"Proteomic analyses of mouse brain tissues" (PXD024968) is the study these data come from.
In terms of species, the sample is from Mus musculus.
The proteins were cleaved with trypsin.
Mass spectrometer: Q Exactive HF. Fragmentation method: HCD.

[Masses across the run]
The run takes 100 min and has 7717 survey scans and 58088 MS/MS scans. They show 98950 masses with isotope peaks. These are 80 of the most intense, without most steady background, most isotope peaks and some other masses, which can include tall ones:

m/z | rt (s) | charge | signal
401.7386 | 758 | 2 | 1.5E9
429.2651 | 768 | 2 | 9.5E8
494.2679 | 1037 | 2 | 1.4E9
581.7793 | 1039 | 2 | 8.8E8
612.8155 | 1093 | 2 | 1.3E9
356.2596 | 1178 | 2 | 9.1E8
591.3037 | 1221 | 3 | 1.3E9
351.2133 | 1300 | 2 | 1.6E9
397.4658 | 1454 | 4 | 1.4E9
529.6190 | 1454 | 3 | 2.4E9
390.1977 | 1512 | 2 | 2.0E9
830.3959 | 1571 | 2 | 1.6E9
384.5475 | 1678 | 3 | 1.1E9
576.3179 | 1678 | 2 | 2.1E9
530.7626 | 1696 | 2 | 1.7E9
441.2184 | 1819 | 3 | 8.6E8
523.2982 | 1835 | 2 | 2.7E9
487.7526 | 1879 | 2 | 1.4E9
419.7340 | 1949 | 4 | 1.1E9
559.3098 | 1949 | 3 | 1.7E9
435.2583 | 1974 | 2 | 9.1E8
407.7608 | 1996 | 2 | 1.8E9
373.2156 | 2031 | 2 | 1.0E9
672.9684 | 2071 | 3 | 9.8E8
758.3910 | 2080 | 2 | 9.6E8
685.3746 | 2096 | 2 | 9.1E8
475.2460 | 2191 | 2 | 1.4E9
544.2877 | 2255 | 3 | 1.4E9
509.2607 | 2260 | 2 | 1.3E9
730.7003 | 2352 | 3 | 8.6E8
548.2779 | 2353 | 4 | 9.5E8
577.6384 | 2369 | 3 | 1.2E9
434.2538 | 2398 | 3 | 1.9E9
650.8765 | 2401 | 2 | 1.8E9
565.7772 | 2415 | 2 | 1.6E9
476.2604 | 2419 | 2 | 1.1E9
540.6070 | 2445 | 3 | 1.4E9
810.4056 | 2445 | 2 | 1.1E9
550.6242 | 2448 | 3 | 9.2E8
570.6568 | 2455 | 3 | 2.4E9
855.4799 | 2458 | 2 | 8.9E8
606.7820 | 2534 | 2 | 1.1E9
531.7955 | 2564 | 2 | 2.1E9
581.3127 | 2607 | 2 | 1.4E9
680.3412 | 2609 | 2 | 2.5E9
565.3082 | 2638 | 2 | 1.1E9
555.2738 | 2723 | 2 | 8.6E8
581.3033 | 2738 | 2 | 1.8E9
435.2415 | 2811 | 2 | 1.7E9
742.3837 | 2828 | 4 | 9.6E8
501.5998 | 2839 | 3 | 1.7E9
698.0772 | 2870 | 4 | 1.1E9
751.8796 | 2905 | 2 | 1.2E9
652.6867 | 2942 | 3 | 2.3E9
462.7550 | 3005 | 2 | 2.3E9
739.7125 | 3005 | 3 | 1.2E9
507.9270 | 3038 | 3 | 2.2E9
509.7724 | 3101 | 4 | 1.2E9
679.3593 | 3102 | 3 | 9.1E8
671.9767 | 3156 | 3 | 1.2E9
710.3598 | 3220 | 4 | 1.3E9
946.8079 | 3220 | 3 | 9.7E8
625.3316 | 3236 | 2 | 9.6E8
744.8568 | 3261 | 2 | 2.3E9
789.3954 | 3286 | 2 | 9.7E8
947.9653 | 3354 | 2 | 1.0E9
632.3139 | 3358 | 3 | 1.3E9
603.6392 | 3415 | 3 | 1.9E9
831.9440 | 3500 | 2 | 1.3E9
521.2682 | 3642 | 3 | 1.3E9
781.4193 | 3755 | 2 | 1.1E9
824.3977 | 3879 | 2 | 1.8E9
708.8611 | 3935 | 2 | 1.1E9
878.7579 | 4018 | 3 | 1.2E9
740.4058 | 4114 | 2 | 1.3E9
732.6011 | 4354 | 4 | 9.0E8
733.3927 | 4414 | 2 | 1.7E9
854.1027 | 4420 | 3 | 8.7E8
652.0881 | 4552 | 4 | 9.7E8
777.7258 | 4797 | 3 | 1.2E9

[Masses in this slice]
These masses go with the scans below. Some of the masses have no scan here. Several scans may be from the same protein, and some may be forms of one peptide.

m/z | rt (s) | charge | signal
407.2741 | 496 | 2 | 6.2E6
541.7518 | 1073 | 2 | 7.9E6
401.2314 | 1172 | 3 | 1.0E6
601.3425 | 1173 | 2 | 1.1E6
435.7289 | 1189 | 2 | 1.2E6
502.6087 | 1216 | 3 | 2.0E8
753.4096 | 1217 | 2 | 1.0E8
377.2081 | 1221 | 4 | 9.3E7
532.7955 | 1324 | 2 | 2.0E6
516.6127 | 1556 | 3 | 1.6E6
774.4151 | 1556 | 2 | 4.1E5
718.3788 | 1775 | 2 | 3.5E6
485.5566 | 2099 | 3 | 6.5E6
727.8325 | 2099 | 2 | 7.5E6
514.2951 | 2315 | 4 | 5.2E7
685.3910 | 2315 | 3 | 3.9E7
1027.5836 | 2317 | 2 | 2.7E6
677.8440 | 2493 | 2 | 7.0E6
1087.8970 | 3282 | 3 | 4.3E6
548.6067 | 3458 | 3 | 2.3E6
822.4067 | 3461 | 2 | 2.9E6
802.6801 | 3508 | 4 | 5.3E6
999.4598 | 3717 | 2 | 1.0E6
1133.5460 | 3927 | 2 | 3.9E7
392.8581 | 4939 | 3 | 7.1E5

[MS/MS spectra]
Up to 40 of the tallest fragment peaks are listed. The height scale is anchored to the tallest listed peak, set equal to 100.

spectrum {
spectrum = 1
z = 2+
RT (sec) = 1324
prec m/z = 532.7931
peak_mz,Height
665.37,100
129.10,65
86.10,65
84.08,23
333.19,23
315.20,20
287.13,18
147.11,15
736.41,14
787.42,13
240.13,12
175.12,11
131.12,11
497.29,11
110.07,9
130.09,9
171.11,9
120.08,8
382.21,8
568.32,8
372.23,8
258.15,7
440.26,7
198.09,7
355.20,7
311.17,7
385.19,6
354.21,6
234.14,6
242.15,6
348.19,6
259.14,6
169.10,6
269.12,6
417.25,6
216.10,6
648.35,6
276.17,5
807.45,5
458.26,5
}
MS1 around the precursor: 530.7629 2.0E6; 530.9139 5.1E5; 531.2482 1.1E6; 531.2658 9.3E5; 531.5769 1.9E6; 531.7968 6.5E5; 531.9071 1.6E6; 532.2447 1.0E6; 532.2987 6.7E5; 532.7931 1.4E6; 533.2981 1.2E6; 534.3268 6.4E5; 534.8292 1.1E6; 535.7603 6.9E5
Peaks accounted for:
175.12	y1 +R
440.26	y4 +PPA
497.29	y5 +G
568.32	y6 +A
665.37	y7 +P
333.19	y7²⁺
736.41	y8 +A
807.45	y9 +A
171.11	b2 +LG
258.15	b3 +S
648.35	y7-NH3
240.13	b3-H2O
311.17	b4-H2O
382.21	b5-H2O
169.10	internal AP
198.09	internal GSA-H2O
216.10	internal GSA
287.13	internal GSAA
86.10	immonium L/I
Candidate sequences:
- LGSAAPAGPPAR (prob. 90%)
From: Carnosine N-methyltransferase (Carnmt1, Q80UY1)

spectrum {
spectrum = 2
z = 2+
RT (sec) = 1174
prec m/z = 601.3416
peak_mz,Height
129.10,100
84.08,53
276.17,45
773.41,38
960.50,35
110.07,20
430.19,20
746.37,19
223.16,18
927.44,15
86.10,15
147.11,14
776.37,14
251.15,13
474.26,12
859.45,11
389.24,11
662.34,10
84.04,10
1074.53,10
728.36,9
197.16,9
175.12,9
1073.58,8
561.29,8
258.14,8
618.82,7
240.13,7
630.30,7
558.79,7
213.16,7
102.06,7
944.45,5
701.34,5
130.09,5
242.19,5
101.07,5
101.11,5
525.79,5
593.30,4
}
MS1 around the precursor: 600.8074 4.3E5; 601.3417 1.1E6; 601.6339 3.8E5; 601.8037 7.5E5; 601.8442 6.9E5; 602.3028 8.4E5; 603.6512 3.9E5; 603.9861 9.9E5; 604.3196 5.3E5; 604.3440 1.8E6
Peaks accounted for:
147.11	y1 +K
474.26	y4 +PTE
561.29	y5 +S
746.37	y7 +GQ
859.45	y8 +I
960.50	y9 +T
1073.58	y10 +I
242.19	b2 +KI
129.10	y1-H2O
130.09	y1-NH3
258.14	y2-H2O
728.36	y7-H2O
101.11	a1
84.04	immonium E-H2O
84.08	immonium K-NH3
86.10	immonium L/I
101.07	immonium Q
102.06	immonium E
Candidate sequences:
- KITIGQSPTEK (prob. 99%)
From: C-1-tetrahydrofolate synthase, cytoplasmic (Mthfd1, Q922D8)

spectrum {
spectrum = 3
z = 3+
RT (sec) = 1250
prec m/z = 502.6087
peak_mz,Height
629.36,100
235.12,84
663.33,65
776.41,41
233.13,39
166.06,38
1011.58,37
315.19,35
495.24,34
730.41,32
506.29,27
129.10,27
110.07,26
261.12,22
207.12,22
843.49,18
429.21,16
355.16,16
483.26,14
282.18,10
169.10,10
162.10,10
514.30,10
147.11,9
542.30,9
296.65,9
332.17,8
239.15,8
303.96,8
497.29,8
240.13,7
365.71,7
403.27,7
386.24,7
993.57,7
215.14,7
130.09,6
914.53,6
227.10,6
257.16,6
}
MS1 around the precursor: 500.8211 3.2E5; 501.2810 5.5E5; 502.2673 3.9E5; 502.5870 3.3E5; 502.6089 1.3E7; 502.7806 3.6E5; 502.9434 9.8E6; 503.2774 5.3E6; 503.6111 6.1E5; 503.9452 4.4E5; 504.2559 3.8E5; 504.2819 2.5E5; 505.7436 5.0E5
Peaks accounted for:
147.11	y1 +K
403.27	y3 +QK
629.36	y5 +PE
315.19	y5²⁺
730.41	y6 +T
365.71	y6²⁺
843.49	y7 +L
914.53	y8 +A
1011.58	y9 +P
506.29	y9²⁺
235.12	b2 +PH
495.24	b4 +PY
296.65	b5²⁺ +P
663.33	b6 +A
776.41	b7 +L
129.10	y1-H2O
130.09	y1-NH3
386.24	y3-NH3
514.30	y4-H2O
993.57	y9-H2O
497.29	y9-H2O²⁺
207.12	a2
169.10	internal PA
215.14	internal LT
227.10	internal PE
233.13	internal PY-CO
257.16	internal QK
261.12	internal PY
282.18	internal PAL
355.16	internal PEQ
429.21	internal PYPA
483.26	internal PEQK
542.30	internal PYPAL
110.07	immonium H
Candidate sequences:
- PHPYPALTPEQKK (prob. 99%)
From: Fructose-bisphosphate aldolase A (Aldoa, P05064)

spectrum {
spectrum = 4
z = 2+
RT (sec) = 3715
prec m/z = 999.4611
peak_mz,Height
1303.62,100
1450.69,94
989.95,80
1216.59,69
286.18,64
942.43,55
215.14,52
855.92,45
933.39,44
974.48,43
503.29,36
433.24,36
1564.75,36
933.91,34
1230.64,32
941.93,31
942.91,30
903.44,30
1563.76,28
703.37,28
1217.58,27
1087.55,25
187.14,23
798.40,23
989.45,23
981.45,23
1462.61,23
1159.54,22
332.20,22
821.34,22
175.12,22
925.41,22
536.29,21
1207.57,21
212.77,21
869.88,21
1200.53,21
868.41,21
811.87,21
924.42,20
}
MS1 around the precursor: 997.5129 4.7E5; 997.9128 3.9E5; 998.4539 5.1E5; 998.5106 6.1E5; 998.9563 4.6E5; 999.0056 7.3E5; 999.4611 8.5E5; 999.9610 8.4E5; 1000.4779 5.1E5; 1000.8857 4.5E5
Peaks accounted for:
798.40	y6
855.92	y14²⁺
1200.53	b11
1462.61	b13 +FD
869.88	b15²⁺ +EF
1450.69	y12-H2O
1564.75	y13-H2O
Candidate sequences:
- DGDKNNDGRIDFDEFLK (prob. 90%)
From: Troponin C, skeletal muscle (Tnnc2, P20801)

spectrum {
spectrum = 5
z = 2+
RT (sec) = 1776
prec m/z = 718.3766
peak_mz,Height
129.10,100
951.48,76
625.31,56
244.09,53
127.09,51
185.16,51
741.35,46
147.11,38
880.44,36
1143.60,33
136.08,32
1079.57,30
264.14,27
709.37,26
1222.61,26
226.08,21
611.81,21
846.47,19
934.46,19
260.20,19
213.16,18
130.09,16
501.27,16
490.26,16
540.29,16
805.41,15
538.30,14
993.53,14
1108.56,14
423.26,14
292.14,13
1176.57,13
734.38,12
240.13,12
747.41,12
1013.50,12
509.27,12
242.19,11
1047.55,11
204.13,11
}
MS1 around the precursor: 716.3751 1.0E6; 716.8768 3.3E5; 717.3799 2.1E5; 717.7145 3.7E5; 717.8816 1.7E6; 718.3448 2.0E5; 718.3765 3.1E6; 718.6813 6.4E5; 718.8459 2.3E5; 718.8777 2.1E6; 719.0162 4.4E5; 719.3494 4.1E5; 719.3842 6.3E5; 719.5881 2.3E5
Peaks accounted for:
147.11	y1 +K
260.20	y2 +I
423.26	y3 +Y
880.44	y7
951.48	y8 +A
1079.57	y9 +K
540.29	y9²⁺
244.09	b2 +EN
1013.50	b9
129.10	y1-H2O
130.09	y1-NH3
242.19	y2-H2O
226.08	b2-H2O
538.30	b5-H2O
709.37	parent-H2O²⁺
136.08	immonium Y
Candidate sequences:
- ENLKAAQEEYIK (prob. 99%)
From: Fructose-bisphosphate aldolase A (Aldoa, P05064)

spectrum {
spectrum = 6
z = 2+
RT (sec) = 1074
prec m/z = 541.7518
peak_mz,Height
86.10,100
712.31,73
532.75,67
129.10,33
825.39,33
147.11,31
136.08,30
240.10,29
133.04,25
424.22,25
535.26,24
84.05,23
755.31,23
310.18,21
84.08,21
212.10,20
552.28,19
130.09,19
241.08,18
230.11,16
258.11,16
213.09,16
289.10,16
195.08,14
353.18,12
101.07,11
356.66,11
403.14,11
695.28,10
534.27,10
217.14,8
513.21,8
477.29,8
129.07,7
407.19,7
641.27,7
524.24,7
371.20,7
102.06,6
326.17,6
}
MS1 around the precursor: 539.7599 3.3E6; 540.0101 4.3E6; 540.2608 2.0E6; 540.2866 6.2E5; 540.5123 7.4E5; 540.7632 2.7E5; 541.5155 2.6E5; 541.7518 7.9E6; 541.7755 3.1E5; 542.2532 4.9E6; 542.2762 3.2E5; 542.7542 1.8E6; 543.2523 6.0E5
Peaks accounted for:
147.11	y1 +K
310.18	y2 +Y
424.22	y3 +N
552.28	y4 +Q
712.31	y5 +C(cam)
356.66	y5²⁺
825.39	y6 +I
258.11	b2 +QE
371.20	b3 +I
129.10	y1-H2O
130.09	y1-NH3
407.19	y3-NH3
534.27	y4-H2O
535.26	y4-NH3
695.28	y5-NH3
240.10	b2-H2O
241.08	b2-NH3
353.18	b3-H2O
513.21	b4-H2O
641.27	b5-H2O
755.31	b6-H2O
101.07	a1
230.11	a2
532.75	parent-H2O²⁺
289.10	internal C(cam)Q
403.14	internal C(cam)QN
84.05	immonium E-H2O
84.08	immonium K-NH3
86.10	immonium L/I
102.06	immonium E
133.04	immonium C(cam)
136.08	immonium Y
Candidate sequences:
- QEIC(cam)QNYK (prob. 99%)
From: Annexin A6 (Anxa6, P14824)

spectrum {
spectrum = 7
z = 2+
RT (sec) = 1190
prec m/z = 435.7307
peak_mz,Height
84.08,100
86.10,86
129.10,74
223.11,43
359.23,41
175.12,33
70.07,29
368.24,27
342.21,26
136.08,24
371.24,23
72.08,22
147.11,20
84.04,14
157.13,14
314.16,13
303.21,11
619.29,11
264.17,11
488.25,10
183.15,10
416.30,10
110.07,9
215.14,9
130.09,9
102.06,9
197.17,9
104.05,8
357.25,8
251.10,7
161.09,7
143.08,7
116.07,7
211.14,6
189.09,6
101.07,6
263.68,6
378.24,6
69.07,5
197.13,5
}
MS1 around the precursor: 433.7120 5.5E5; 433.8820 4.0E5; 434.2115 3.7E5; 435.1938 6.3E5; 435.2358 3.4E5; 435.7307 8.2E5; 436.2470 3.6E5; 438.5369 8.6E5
Peaks accounted for:
147.11	y1 +K
189.09	b2 +ST
129.10	y1-H2O
130.09	y1-NH3
161.09	a2
84.08	immonium K-NH3
86.10	immonium L/I
136.08	immonium Y
Candidate sequences:
- STSTAIYK (prob. 30%)
From: Testis expressed gene 16 (Tex16, F6Z198), if the peptide is right

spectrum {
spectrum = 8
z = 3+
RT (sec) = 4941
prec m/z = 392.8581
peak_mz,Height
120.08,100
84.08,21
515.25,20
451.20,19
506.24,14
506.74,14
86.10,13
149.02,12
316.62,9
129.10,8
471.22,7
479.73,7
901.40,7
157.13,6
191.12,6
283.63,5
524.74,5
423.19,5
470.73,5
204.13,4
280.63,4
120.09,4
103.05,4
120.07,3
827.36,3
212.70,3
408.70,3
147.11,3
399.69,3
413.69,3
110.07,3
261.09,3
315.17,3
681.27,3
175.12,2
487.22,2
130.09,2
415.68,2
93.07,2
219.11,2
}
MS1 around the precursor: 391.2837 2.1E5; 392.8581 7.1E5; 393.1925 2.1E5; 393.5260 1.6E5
Peaks accounted for:
147.11	y1 +K
524.74	y8²⁺
901.40	b7
451.20	b7²⁺
129.10	y1-H2O
130.09	y1-NH3
84.08	immonium K-NH3
120.08	immonium F
Candidate sequences:
- KFESM(ox)YVEK (prob. 85%)
From: Phosphatidylcholine translocator ABCB4 (Abcb4, P21440)

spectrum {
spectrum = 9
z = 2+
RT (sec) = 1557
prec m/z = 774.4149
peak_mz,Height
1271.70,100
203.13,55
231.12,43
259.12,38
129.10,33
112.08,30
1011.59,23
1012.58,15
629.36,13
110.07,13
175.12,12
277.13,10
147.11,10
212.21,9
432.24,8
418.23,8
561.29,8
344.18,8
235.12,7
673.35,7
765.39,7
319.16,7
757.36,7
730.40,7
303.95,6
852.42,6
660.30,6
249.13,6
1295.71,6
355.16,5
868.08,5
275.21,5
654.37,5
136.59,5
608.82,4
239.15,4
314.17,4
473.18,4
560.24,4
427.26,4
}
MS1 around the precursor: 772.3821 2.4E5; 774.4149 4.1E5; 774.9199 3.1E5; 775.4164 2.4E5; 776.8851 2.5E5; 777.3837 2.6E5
Relative to scan 3, the neutral mass is about 42.01 Da heavier. Shared peaks include that scan's y1, y5, y6 and y9. Shifted by that mass: scan 3's b2 to 277.13.
Peaks accounted for:
147.11	y1 +K
275.21	y2 +K
629.36	y5 +PEQ
730.40	y6 +T
1011.59	y9 +PAL
1271.70	y11 +PY
277.13	b2 +(ac)-PH
129.10	y1-H2O
259.12	b2-H2O
112.08	a1
249.13	a2
235.12	internal HP
355.16	internal PEQ
110.07	immonium H
Candidate sequences:
- (ac)-PHPYPALTPEQKK (prob. 99%)
From: Fructose-bisphosphate aldolase A (Aldoa, P05064)

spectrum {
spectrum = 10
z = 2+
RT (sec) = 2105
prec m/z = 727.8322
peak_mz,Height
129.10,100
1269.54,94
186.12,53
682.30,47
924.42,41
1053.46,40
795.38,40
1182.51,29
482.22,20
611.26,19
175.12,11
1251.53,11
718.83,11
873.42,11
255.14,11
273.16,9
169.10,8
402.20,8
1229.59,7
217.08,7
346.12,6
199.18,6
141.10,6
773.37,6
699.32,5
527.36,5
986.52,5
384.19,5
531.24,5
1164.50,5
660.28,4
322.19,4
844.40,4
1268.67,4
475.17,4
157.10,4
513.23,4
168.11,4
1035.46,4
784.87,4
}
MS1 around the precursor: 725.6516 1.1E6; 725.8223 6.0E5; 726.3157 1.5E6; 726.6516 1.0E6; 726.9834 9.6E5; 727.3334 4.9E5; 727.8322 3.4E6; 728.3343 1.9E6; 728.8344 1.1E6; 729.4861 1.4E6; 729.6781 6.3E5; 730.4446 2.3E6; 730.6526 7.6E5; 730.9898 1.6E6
Peaks accounted for:
175.12	y1 +R
322.19	y2 +F
482.22	y3 +C(cam)
611.26	y4 +E
682.30	y5 +A
795.38	y6 +L
924.42	y7 +E
1053.46	y8 +E
1182.51	y9 +E
1269.54	y10 +S
699.32	y11²⁺ +K
186.12	b2 +GK
273.16	b3 +S
402.20	b4 +E
531.24	b5 +E
660.28	b6 +E
773.37	b7 +L
844.40	b8 +A
1035.46	y8-H2O
1164.50	y9-H2O
1251.53	y10-H2O
168.11	b2-H2O
169.10	b2-NH3
255.14	b3-H2O
384.19	b4-H2O
513.23	b5-H2O
718.83	parent-H2O²⁺
217.08	internal SE
346.12	internal SEE
475.17	internal SEEE
Candidate sequences:
- GKSEEELAEC(cam)FR (prob. 99%)
From: Troponin C, skeletal muscle (Tnnc2, P20801)

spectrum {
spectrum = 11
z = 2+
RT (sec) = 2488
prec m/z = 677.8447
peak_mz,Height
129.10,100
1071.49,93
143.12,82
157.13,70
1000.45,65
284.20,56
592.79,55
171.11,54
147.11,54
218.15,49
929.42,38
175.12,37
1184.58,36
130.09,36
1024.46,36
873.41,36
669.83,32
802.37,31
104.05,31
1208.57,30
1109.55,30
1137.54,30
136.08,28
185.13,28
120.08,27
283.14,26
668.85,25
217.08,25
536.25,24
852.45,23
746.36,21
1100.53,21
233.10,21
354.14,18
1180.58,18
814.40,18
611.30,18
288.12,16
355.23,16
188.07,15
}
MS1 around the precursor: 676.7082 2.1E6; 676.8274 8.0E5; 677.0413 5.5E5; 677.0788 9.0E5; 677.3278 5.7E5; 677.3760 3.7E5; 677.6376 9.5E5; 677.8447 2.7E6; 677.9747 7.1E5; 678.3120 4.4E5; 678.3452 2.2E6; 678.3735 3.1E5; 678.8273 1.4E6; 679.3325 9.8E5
Peaks accounted for:
147.11	y1 +K
218.15	y2 +A
929.42	y9
1000.45	y10 +A
1071.49	y11 +A
536.25	y11²⁺
1184.58	y12 +L
592.79	y12²⁺
171.11	b2 +GI
284.20	b3 +L
355.23	b4 +A
1024.46	b11
1137.54	b12 +I
1208.57	b13 +A
129.10	y1-H2O
130.09	y1-NH3
143.12	a2
1109.55	a12
1180.58	a13
157.13	internal LA-CO
185.13	internal LA
Candidate sequences:
- GILAADESTGSIAK, carrying a sodium ion in place of a proton (+21.982 Da) at an undetermined site (prob. 90%)
From: Fructose-bisphosphate aldolase A (Aldoa, P05064)

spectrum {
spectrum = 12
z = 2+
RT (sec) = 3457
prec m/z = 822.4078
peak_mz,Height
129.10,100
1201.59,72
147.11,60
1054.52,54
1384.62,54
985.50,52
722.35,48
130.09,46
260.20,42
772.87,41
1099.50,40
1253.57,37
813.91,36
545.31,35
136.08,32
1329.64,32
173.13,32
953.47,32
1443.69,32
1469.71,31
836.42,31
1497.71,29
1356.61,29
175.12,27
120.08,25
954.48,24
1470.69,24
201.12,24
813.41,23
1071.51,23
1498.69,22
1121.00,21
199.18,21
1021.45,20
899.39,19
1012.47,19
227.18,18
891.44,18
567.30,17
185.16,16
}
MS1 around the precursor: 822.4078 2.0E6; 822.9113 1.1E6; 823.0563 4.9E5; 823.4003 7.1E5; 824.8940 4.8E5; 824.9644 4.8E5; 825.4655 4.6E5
Peaks accounted for:
147.11	y1 +K
260.20	y2 +I
545.31	y5 +PGM
953.47	y9
1054.52	y10 +T
1201.59	y11 +F
1329.64	y13 +GA
1443.69	y14 +N
722.35	y14²⁺
772.87	y15²⁺ +T
201.12	b2 +VT
899.39	b9
1012.47	b10 +I
1099.50	b11 +S
1253.57	b13 +PG
1384.62	b14 +M
1497.71	b15 +I
129.10	y1-H2O
130.09	y1-NH3
173.13	a2
1071.51	a11
1356.61	a14
1469.71	a15
120.08	immonium F
Candidate sequences:
- VTNGAFTGEISPGMIK with a sodium ion in place of a proton (+21.982 Da); the site is not settled (prob. 90%)
From: Triosephosphate isomerase (Tpi1, P17751)

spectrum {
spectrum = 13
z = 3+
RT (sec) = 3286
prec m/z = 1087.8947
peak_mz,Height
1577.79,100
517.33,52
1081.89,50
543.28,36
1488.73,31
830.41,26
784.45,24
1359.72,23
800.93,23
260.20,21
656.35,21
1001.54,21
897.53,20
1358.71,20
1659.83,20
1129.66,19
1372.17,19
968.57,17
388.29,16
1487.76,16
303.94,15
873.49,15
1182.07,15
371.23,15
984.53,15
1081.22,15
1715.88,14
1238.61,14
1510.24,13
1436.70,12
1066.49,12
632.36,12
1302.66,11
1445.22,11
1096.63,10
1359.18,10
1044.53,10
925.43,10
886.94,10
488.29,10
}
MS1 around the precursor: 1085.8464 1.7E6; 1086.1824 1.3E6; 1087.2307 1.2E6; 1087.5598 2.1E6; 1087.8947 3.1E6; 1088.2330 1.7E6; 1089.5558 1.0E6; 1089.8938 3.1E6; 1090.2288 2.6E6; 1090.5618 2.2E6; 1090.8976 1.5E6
Peaks accounted for: nothing assigned
Candidate sequences: no reliable match

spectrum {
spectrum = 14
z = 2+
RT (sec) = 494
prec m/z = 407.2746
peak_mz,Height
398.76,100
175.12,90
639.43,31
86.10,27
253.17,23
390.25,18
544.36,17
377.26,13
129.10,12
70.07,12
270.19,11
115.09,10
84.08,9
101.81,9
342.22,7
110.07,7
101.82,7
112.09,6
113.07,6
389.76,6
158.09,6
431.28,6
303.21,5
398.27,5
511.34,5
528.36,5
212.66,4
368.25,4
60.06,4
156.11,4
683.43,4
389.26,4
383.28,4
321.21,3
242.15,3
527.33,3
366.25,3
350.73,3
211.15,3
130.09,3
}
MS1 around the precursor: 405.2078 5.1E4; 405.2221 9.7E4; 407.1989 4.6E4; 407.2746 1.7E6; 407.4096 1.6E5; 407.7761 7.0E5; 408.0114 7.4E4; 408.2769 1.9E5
Peaks accounted for:
175.12	y1 +R
303.21	y2 +K
431.28	y4 +GA
544.36	y5 +L
350.73	y6²⁺ +R
270.19	b2 +LR
383.28	b3 +L
511.34	b5 +GA
639.43	b6 +K
158.09	y1-NH3
527.33	y5-NH3
683.43	y6-NH3
342.22	y6-NH3²⁺
253.17	b2-NH3
366.25	b3-NH3
398.27	parent-H2O²⁺
398.76	parent-NH3²⁺
242.15	internal LGA
84.08	immonium K-NH3
86.10	immonium L/I
112.09	immonium R-NH3
Candidate sequences:
- LRLGAKR (prob. 99%)
From: Histone acetyltransferase KAT6B (Kat6b, Q8BRB7)

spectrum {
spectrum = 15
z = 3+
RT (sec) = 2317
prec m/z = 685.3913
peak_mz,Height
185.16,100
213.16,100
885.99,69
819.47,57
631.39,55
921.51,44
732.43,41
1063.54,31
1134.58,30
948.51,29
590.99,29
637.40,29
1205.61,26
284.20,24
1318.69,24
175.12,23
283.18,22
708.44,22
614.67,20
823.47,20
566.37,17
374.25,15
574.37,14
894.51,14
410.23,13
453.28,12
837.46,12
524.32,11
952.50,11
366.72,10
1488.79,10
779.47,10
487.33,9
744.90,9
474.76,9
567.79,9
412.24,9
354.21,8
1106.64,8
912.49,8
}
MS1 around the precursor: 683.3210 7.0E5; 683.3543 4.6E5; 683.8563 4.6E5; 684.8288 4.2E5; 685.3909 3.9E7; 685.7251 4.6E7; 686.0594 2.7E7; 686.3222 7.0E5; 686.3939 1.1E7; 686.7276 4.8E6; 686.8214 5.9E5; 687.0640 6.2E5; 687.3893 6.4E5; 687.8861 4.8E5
Peaks accounted for:
175.12	y1 +R
374.25	y3 +AK
487.33	y4 +I
574.37	y5 +S
631.39	y6 +G
732.43	y7 +T
366.72	y7²⁺
819.47	y8 +S
410.23	y8²⁺
948.51	y9 +E
474.76	y9²⁺
1063.54	y10 +D
1134.58	y11 +A
567.79	y11²⁺
1205.61	y12 +A
1318.69	y13 +L
1488.79	y15 +GI
744.90	y15²⁺
837.46	y17²⁺ +GK
885.99	y18²⁺ +P
590.99	y18³⁺
921.51	y19²⁺ +A
614.67	y19³⁺
213.16	b2 +IV
284.20	b3 +A
566.37	b6 +PGK
1106.64	b12
912.49	y19-H2O²⁺
185.16	a2
283.18	internal PGK
354.21	internal APGK
453.28	internal PGKGI
Candidate sequences:
- IVAPGKGILAADESTGSIAKR (prob. 99%)
From: Fructose-bisphosphate aldolase A (Aldoa, P05064)

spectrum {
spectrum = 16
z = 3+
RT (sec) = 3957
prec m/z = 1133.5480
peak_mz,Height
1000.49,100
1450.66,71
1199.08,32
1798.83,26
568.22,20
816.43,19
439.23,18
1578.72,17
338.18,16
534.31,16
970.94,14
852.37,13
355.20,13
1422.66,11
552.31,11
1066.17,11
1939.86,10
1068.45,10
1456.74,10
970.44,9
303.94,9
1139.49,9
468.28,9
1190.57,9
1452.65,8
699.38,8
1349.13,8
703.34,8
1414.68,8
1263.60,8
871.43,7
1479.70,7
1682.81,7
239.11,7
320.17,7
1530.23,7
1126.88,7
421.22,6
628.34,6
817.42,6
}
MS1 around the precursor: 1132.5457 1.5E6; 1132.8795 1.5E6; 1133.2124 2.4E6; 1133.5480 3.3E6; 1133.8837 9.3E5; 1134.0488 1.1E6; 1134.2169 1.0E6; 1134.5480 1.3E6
Peaks accounted for: nothing assigned
Candidate sequences: none found
A peptide near this m/z would explain some peaks: SLHTLFGDKLC(cam)AIPNLRENYGELADC(cam)C(cam)TK, charge 3, m/z 1132.54; its peaks: b3 338.18, b4 439.23, b5 552.31, y4 568.22, b6 699.38, b8 871.43, y16 1939.86

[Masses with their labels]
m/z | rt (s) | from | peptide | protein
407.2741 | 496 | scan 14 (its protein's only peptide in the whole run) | LRLGAKR | Kat6b (rests on one peptide)
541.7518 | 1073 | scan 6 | QEIC(cam)QNYK | Anxa6
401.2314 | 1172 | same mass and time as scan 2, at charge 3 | KITIGQSPTEK | Mthfd1
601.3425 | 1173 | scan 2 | KITIGQSPTEK | Mthfd1
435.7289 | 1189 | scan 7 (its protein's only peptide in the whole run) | STSTAIYK (only a guess) | Tex16, if the peptide is right (rests on one peptide)
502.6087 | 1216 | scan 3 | PHPYPALTPEQKK | Aldoa
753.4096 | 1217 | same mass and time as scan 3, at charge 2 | PHPYPALTPEQKK | Aldoa
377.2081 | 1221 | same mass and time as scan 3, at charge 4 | PHPYPALTPEQKK | Aldoa
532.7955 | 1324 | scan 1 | LGSAAPAGPPAR | Carnmt1
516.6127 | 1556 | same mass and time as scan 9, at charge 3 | (ac)-PHPYPALTPEQKK | Aldoa
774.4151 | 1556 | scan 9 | (ac)-PHPYPALTPEQKK | Aldoa
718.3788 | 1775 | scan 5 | ENLKAAQEEYIK | Aldoa
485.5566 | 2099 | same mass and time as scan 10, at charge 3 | GKSEEELAEC(cam)FR | Tnnc2
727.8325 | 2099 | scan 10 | GKSEEELAEC(cam)FR | Tnnc2
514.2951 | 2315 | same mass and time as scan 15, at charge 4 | IVAPGKGILAADESTGSIAKR | Aldoa
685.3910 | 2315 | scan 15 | IVAPGKGILAADESTGSIAKR | Aldoa
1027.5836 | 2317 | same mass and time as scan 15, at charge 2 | IVAPGKGILAADESTGSIAKR | Aldoa
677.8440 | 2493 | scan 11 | GILAADESTGSIAK plus a sodium ion in place of a proton (+21.982 Da), site not determined | Aldoa
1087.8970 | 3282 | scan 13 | unknown | -
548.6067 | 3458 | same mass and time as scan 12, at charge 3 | VTNGAFTGEISPGMIK with a sodium ion in place of a proton (+21.982 Da); the site is not settled | Tpi1
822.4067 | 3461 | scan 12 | VTNGAFTGEISPGMIK and a sodium ion in place of a proton (+21.982 Da), position not fixed by the fragments | Tpi1
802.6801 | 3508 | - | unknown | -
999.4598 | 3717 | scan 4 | DGDKNNDGRIDFDEFLK | Tnnc2
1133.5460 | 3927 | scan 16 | unknown | -
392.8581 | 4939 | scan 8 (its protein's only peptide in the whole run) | KFESM(ox)YVEK | Abcb4 (rests on one peptide)

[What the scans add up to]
- Scans 3, 5, 9, 11 and 15: 4 peptides of Fructose-bisphosphate aldolase A (Aldoa, P05064). These scans cover residues 2-14, 23-43 and 319-330 of its 364 residues.
- Scans 4 and 10: 2 peptides of Troponin C, skeletal muscle (Tnnc2, P20801). These scans cover residues 90-101 and 138-154 of its 160 residues.